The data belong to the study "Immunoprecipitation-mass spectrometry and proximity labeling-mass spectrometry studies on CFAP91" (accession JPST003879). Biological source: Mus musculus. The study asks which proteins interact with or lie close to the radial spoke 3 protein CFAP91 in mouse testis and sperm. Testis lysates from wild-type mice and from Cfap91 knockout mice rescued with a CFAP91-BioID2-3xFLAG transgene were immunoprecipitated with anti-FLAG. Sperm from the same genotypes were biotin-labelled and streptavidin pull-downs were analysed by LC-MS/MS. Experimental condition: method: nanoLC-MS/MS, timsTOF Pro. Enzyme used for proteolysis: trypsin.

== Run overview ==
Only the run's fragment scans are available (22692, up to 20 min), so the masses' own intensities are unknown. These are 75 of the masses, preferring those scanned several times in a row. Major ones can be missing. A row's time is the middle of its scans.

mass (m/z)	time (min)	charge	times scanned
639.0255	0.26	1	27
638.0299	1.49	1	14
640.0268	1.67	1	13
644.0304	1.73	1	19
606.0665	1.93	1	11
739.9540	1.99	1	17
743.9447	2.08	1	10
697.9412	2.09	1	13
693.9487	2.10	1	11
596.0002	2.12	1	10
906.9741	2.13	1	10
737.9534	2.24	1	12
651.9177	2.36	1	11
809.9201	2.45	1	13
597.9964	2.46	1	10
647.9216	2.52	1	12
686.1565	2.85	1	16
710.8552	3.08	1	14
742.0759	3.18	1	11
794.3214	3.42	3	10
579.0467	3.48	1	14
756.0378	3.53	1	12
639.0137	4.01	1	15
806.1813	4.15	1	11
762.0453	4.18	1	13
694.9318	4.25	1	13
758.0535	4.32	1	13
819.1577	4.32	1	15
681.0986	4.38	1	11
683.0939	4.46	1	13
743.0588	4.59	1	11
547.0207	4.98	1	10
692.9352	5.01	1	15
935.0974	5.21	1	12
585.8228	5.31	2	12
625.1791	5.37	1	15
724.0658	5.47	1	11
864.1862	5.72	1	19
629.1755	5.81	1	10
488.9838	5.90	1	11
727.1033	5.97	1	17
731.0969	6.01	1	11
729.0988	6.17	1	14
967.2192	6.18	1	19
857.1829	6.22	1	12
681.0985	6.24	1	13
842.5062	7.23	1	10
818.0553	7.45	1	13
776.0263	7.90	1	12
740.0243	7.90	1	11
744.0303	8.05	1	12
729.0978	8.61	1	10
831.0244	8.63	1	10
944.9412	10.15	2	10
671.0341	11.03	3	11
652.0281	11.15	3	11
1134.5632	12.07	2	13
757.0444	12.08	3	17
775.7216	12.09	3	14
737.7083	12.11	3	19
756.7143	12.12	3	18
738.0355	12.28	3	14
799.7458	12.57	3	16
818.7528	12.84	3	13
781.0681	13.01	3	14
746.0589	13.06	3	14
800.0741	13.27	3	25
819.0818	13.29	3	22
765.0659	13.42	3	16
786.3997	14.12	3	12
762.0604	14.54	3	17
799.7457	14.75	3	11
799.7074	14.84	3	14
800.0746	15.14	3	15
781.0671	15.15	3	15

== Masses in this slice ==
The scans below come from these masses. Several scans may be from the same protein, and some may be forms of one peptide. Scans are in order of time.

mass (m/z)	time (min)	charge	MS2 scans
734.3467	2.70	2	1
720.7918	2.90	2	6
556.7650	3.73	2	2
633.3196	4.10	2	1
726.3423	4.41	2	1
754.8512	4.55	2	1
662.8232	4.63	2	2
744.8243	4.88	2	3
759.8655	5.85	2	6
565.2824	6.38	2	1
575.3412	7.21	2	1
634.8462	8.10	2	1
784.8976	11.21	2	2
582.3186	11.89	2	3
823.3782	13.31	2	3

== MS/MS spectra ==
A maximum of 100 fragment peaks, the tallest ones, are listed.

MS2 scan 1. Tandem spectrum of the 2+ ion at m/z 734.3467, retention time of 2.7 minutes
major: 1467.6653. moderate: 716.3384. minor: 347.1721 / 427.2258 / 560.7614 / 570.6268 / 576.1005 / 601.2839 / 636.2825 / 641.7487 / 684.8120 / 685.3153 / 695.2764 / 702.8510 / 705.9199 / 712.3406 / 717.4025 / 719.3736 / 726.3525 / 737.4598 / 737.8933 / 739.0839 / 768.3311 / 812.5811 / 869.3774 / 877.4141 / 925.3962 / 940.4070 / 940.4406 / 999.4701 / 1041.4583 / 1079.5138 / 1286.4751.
Explained peaks: {"y7": 768.3311, "y8": 869.3774, "y9": 940.4070, "y10": 1041.4583, "y12^2": 636.2825, "y13^2": 684.8120, "b4": 427.2258, "y13^2+i": 685.3153}
First choice: VPETTATSNM[Oxidation]SGTR (fairly high)

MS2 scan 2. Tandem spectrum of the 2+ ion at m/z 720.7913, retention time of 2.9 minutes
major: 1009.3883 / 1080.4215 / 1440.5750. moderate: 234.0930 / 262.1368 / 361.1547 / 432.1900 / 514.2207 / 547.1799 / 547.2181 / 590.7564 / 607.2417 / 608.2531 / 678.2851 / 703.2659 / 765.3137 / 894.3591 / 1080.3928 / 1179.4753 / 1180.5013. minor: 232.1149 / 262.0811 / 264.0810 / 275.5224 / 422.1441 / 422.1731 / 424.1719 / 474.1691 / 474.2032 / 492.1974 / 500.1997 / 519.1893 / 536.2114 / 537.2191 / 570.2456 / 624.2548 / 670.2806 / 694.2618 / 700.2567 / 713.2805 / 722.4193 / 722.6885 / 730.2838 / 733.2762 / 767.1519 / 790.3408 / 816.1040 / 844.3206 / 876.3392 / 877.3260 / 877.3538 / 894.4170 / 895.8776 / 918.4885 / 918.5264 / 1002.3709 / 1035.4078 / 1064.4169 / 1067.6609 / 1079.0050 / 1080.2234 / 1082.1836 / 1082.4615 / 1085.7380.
Explained peaks: {"y2": 262.1368, "y3": 422.1731, "y4": 536.2114, "y5": 607.2417, "y6": 678.2851, "y7": 765.3137, "y8": 894.3591, "y9": 1009.3883, "y10": 1080.4215, "y11": 1179.4753, "b2": 262.0811, "b3": 361.1547, "b4": 432.1900, "b5": 547.2181, "y4-NH3": 519.1893, "y8-H2O": 876.3392, "y8-NH3": 877.3260, "b10-NH3": 1002.3709, "a2": 234.0930, "precursor": 1440.5750}
First choice: TC[Carbamidomethyl]VADESAANC[Carbamidomethyl]DK (high)

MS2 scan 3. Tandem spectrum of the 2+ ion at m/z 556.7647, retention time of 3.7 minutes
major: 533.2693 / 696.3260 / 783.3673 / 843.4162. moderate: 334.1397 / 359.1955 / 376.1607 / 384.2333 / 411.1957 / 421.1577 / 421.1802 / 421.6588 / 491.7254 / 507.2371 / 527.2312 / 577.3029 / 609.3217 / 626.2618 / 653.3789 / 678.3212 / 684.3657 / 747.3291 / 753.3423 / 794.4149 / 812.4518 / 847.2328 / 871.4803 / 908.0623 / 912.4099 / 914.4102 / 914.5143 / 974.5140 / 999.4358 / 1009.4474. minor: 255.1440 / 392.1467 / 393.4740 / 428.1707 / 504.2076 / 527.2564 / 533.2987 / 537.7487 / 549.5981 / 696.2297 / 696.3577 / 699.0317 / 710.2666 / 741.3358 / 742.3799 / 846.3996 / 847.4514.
Explained peaks: {"y5": 533.2693, "y6": 696.3260, "y7": 783.3673, "y8": 912.4099, "y9": 999.4358, "y2-NH3": 255.1440, "y6-H2O": 678.3212}
First choice: LSESYSSSPR (high)

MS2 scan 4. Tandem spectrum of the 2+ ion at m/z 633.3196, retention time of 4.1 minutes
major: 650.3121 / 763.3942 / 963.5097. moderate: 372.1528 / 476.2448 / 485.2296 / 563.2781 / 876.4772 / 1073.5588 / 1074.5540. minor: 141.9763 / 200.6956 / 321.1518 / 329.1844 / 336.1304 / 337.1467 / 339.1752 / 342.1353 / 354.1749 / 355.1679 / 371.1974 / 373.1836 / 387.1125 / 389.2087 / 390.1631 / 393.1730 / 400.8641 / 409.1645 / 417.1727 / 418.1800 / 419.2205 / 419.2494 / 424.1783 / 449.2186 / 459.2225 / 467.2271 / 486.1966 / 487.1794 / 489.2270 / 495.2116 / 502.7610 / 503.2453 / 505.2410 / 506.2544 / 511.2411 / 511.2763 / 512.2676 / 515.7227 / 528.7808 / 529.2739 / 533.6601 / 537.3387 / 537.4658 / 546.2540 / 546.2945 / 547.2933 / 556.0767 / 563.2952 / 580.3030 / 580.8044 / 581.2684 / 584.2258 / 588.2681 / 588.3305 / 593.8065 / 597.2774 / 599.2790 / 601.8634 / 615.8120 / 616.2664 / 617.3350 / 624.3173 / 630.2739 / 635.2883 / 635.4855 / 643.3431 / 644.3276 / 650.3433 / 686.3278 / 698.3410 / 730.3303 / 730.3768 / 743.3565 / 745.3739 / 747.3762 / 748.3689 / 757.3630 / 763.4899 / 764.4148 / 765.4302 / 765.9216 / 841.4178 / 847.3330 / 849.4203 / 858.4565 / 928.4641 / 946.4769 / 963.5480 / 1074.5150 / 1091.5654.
Explained peaks: {"y3": 389.2087, "y4": 476.2448, "y5": 563.2781, "y6": 650.3121, "y7": 763.3942, "y8": 876.4772, "y9": 963.5097, "y10": 1091.5654, "y10^2": 546.2945, "b4": 390.1631, "b5": 503.2453, "y4-NH3": 459.2225, "y5-NH3": 546.2540, "y7-H2O": 745.3739, "y8-H2O": 858.4565, "y9-NH3": 946.4769, "y10-H2O": 1073.5588, "y10-NH3": 1074.5540, "y11-H2O^2": 580.8044, "b4-H2O": 372.1528, "b5-H2O": 485.2296, "b7-NH3": 686.3278, "precursor-H2O^2": 624.3173, "internal QSL": 329.1844, "internal SSNQ": 417.1727}
First choice: SSQSLLSSSNQK (medium)

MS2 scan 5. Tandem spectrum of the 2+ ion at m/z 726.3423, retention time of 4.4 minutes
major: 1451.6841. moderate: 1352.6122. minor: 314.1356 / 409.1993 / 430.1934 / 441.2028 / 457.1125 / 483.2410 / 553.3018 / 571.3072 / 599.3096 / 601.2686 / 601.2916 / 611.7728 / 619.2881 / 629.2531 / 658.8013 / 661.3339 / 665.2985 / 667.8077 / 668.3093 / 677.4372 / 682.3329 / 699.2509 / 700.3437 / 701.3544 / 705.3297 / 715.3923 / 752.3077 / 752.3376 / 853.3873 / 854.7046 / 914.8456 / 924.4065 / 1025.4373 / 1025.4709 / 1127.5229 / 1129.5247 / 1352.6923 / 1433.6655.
Compared with scan 1, the neutral mass is about 16.01 Da lighter. Shifted by that mass: that scan's y7 to 752.3376, y8 to 853.3873, y9 to 924.4065, y10 to 1025.4709.
Explained peaks: {"y6": 665.2985, "y7": 752.3376, "y8": 853.3873, "y9": 924.4065, "y10": 1025.4709, "y13": 1352.6122, "b6": 599.3096, "b7": 700.3437, "y12-H2O^2": 619.2881, "y13-H2O^2": 667.8077, "b7-H2O": 682.3329, "a6": 571.3072, "precursor": 1451.6841}
First choice: VPETTATSNMSGTR (fairly high)

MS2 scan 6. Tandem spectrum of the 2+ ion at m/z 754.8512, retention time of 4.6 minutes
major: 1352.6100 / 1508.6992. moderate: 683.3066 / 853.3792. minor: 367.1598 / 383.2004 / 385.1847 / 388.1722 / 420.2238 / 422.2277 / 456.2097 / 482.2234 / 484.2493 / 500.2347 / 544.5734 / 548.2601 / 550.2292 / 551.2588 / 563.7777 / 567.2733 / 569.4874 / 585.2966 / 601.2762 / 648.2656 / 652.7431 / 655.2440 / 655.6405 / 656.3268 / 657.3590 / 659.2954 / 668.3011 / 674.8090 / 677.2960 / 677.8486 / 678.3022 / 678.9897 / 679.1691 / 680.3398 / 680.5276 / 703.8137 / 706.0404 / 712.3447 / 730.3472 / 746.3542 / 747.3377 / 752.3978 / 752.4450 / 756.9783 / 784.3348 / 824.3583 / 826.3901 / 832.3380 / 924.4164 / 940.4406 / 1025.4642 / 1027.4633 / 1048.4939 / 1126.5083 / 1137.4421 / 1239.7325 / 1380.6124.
Compared with scan 5, this peptide measures about 57.02 Da heavier. Shared peaks include that scan's y8, y9, y10 and y13. Moved by the same mass: that scan's b6 to 656.3268.
Explained peaks: {"y4": 420.2238, "y5": 551.2588, "y8": 853.3792, "y9": 924.4164, "y10": 1025.4642, "y11": 1126.5083, "y13": 1352.6100, "b4": 484.2493, "b5": 585.2966, "b6": 656.3268, "y6-NH3": 648.2656, "y13-NH3^2": 668.3011, "b5-H2O": 567.2733, "b8-H2O": 826.3901, "b9-H2O": 940.4406, "precursor-NH3^2": 746.3542, "precursor": 1508.6992, "internal PETTA": 500.2347}
First choice: [Carbamidomethyl]-VPETTATSNMSGTR (fairly high)

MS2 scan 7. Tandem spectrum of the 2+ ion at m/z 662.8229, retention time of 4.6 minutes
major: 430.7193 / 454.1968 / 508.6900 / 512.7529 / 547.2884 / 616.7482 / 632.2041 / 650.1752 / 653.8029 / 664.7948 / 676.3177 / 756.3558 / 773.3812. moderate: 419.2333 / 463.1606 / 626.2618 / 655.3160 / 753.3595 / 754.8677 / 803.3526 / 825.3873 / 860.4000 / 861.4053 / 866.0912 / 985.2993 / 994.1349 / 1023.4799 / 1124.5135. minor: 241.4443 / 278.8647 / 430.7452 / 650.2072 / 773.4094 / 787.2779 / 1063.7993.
Explained peaks: {"y5": 547.2884, "y6": 676.3177, "y7": 773.3812, "y8": 860.4000, "y9": 1023.4799, "y10": 1124.5135, "y7-NH3": 756.3558}
First choice: SITYSPEQGSQK (high)

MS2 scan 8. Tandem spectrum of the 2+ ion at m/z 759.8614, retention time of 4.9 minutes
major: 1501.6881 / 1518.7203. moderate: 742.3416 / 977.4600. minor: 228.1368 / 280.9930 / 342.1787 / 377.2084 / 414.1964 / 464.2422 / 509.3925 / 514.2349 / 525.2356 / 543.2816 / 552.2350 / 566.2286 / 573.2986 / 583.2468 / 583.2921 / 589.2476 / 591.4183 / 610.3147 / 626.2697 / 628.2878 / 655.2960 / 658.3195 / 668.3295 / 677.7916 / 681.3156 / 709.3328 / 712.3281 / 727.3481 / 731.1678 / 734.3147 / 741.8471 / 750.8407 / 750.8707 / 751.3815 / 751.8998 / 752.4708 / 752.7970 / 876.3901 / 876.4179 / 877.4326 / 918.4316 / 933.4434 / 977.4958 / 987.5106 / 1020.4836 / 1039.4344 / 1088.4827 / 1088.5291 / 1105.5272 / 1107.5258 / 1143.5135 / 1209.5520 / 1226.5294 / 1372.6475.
Explained peaks: {"y3": 377.2084, "y4": 464.2422, "y7": 876.4179, "y8": 977.4600, "y9": 1105.5272, "b4": 414.1964, "b8": 918.4316, "y5-H2O": 583.2921, "y6-NH3": 712.3281, "y9-NH3": 1088.4827, "y11-H2O^2": 658.3195, "y12-H2O": 1372.6475, "b5-NH3": 525.2356, "b6-NH3": 626.2697, "b11-NH3": 1226.5294, "b12-H2O^2": 677.7916, "precursor-H2O^2": 750.8707, "precursor": 1518.7203}
First choice: QGDLQTFQHSTEK (high)

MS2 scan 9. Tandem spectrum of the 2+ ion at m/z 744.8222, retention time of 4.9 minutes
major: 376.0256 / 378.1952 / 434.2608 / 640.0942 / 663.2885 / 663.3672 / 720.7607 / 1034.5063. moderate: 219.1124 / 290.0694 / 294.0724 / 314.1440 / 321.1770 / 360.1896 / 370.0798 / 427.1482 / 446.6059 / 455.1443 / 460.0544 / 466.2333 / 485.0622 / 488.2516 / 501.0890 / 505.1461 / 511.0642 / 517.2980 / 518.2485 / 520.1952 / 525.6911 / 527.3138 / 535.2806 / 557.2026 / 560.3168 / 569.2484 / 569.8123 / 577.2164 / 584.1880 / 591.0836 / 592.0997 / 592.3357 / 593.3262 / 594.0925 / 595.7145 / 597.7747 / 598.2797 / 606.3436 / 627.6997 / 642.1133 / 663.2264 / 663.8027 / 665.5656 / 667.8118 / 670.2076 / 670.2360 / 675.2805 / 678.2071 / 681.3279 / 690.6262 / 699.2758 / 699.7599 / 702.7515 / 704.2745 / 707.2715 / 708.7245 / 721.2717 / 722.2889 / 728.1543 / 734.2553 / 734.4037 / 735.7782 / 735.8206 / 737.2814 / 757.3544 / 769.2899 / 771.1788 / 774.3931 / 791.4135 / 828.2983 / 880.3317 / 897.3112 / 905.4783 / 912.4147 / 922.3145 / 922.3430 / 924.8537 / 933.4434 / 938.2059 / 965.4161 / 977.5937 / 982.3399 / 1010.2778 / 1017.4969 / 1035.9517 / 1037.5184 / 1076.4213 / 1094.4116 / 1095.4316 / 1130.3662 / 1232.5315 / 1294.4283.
Explained peaks: none
First choice: no reliable match

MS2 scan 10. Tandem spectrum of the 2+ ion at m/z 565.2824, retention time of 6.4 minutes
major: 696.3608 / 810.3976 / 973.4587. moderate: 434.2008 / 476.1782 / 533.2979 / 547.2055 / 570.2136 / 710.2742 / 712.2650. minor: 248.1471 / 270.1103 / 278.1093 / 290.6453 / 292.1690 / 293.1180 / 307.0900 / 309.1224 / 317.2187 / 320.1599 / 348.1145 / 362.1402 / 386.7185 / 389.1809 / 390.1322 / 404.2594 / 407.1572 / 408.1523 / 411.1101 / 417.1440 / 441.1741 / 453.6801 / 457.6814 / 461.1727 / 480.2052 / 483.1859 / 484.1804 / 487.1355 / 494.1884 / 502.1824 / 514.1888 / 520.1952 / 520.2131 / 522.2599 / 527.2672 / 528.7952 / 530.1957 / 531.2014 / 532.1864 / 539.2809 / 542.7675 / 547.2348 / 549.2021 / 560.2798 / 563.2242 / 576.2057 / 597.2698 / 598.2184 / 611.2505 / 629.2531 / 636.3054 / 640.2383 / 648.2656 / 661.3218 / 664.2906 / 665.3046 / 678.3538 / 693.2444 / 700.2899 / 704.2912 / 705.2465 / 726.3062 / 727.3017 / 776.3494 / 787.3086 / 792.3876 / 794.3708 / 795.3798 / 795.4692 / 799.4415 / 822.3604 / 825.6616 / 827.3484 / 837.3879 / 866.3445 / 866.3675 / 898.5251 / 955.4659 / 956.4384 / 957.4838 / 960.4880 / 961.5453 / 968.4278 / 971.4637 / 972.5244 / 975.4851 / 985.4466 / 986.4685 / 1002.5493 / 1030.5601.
Explained peaks: {"y3": 317.2187, "y5": 533.2979, "y6": 696.3608, "y7": 810.3976, "y8": 973.4587, "b2": 320.1599, "b3": 434.2008, "b4": 597.2698, "b5": 726.3062, "y6-H2O": 678.3538, "y7-H2O": 792.3876, "y8-H2O": 955.4659, "y8-NH3": 956.4384, "b7-H2O": 866.3675, "a2": 292.1690, "internal NYE": 407.1572, "internal YNY": 441.1741, "internal NYES": 494.1884}
First choice: [Carbamidomethyl]-VYNYESAVK (medium)

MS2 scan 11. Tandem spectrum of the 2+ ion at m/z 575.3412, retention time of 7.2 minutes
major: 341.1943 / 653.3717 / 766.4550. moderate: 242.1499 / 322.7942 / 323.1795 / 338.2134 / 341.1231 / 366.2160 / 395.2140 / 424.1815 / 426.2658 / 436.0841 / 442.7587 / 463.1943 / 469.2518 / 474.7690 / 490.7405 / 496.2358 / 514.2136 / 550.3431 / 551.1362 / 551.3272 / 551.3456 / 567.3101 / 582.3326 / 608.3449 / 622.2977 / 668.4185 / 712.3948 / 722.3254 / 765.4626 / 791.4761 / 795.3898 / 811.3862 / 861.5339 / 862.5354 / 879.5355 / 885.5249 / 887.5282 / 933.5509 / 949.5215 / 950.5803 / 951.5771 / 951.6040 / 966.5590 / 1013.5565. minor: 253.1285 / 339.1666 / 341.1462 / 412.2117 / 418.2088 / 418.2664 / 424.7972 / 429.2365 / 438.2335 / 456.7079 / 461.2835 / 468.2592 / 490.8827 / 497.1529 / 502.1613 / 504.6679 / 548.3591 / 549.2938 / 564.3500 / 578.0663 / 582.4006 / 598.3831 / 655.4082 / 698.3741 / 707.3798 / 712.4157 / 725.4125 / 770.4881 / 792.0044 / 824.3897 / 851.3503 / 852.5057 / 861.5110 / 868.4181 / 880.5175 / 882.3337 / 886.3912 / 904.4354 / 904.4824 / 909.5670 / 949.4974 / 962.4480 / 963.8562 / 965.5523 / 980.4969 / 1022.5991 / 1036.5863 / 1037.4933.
Explained peaks: {"y2": 341.1943, "y3": 469.2518, "y4": 582.3326, "y5": 653.3717, "y6": 766.4550, "y7": 879.5355, "y8": 950.5803, "y2-H2O": 323.1795, "y8-NH3": 933.5509, "b3-H2O": 253.1285, "b4-H2O": 366.2160, "b6-H2O": 550.3431, "b6-NH3": 551.3272, "b8-H2O": 791.4761}
First choice: QAALLALQH[Carbamidomethyl]K (medium)

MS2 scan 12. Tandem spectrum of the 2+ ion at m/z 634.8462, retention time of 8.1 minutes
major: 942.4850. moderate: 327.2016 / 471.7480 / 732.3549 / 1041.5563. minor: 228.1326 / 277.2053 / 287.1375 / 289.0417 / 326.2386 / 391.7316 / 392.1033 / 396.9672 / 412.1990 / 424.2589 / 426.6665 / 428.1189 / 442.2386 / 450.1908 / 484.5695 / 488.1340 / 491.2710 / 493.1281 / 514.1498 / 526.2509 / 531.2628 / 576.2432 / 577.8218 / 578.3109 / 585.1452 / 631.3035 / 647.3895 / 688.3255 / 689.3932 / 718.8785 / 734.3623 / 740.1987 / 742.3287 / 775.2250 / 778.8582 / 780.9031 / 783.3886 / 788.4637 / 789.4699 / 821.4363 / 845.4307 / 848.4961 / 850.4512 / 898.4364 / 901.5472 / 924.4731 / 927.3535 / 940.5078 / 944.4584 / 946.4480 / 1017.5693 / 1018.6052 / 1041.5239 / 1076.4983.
Explained peaks: {"y5": 631.3035, "y6": 732.3549, "y7": 845.4307, "y8": 942.4850, "y8^2": 471.7480, "y9": 1041.5563, "b2": 228.1326, "b3": 327.2016, "b4": 424.2589, "y2-NH3": 287.1375, "y8-H2O": 924.4731, "b8-H2O": 850.4512}
First choice: VQVPITTEPER (high)

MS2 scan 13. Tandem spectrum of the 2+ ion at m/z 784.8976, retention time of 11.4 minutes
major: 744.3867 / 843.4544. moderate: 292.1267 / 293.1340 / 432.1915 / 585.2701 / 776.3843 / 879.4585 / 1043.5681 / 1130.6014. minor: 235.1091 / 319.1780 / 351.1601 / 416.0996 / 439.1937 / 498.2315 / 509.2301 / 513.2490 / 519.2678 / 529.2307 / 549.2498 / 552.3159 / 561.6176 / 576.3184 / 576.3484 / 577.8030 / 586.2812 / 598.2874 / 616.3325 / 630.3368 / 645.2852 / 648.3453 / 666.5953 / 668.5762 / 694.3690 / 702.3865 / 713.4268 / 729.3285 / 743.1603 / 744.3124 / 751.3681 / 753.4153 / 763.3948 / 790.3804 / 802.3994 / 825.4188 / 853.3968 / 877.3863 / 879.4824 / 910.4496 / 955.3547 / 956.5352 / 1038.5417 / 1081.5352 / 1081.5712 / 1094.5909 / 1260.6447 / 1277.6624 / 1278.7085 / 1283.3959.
Explained peaks: {"y5": 519.2678, "y7": 744.3867, "y8": 843.4544, "y9": 956.5352, "y10": 1043.5681, "y11": 1130.6014, "y12": 1277.6624, "b2": 292.1267, "b3": 439.1937, "b7": 825.4188, "y12-NH3": 1260.6447, "y12-H2O^2": 630.3368, "y13-H2O^2": 694.3690, "precursor-NH3^2": 776.3843}
First choice: YQFSSIVPQESVGK (high)

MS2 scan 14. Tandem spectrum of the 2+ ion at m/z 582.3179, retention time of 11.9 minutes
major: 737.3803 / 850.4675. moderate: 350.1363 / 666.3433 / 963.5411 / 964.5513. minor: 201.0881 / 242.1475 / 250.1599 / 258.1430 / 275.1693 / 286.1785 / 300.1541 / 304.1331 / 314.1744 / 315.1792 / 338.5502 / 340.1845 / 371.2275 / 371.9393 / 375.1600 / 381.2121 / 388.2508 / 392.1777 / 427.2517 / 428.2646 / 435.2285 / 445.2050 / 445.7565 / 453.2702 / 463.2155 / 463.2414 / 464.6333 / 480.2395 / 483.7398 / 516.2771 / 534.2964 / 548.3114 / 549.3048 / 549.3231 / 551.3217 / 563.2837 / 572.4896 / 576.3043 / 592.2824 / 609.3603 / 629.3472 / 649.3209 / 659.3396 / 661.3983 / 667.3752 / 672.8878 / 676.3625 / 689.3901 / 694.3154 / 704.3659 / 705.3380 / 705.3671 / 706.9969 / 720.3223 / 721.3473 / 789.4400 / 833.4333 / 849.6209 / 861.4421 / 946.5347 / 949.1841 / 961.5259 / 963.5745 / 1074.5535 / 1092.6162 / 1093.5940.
Explained peaks: {"y2": 275.1693, "y3": 388.2508, "y4": 551.3217, "y5": 666.3433, "y6": 737.3803, "y7": 850.4675, "y8": 963.5411, "b2": 201.0881, "b3": 314.1744, "b4": 427.2517, "y2-NH3": 258.1430, "y3-NH3": 371.2275, "y4-NH3": 534.2964, "y5-NH3": 649.3209, "y7-NH3": 833.4333, "y8-NH3": 946.5347, "a3": 286.1785, "internal LQ": 242.1475, "internal LAD": 300.1541, "internal ADY": 350.1363, "internal DYL": 392.1777, "internal LADY": 463.2155}
First choice: AELLADYLQK (high)

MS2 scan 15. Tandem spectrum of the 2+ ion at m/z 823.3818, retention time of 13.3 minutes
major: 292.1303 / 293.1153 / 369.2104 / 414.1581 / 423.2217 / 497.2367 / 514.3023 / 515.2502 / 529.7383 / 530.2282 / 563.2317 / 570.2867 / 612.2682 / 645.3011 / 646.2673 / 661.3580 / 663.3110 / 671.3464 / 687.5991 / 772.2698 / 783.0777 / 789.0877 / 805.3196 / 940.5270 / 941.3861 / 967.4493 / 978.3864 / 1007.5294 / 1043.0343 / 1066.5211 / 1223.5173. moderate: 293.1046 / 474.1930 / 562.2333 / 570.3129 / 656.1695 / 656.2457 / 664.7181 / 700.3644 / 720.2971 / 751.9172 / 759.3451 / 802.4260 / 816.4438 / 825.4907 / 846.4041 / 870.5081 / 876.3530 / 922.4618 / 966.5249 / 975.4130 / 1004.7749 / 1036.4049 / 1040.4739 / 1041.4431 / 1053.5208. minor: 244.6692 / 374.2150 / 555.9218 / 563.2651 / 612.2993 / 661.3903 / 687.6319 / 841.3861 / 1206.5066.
Explained peaks: {"y3": 423.2217, "y4": 570.2867, "y5": 671.3464, "b5": 562.2333, "b8": 805.3196, "b9": 876.3530, "b10": 975.4130, "b12": 1223.5173, "y2-H2O": 292.1303, "y2-NH3": 293.1153, "y10-H2O": 1066.5211, "b12-NH3": 1206.5066}
First choice: SC[Carbamidomethyl]VSQGGEAVTFIQY (fairly high)

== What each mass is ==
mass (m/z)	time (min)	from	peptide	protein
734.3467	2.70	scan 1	VPETTATSNM[Oxidation]SGTR	Tex101
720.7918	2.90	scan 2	TC[Carbamidomethyl]VADESAANC[Carbamidomethyl]DK	Alb
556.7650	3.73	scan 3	LSESYSSSPR	Tex16
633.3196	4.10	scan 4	SSQSLLSSSNQK (uncertain)	-
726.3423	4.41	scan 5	VPETTATSNMSGTR	Tex101
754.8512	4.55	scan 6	[Carbamidomethyl]-VPETTATSNMSGTR	Tex101
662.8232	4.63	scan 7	SITYSPEQGSQK	Tex16
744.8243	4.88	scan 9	unlabelled	-
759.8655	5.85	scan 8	QGDLQTFQHSTEK	Tex16
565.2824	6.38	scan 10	[Carbamidomethyl]-VYNYESAVK (uncertain)	Mdh1b, if the peptide is right
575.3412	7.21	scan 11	QAALLALQH[Carbamidomethyl]K (uncertain)	Pcm1, if the peptide is right
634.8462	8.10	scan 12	VQVPITTEPER	Tex16
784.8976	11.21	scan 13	YQFSSIVPQESVGK	Tex16
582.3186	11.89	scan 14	AELLADYLQK	Mdh1b
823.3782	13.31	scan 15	SC[Carbamidomethyl]VSQGGEAVTFIQY	Tex101

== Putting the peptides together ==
- Scans 1, 5, 6 and 15: 2 peptides of Testis-expressed protein 101 (Tex101, Q9JMI7). These scans cover residues 80-94 and 126-139 of its 250 residues.
- Scans 3, 7, 8, 12 and 13: 5 peptides of Testis expressed gene 16 (Tex16, F6Z198). These scans cover residues 46-56, 99-108, 470-483, 485-497 and 731-742 of its 1435 residues.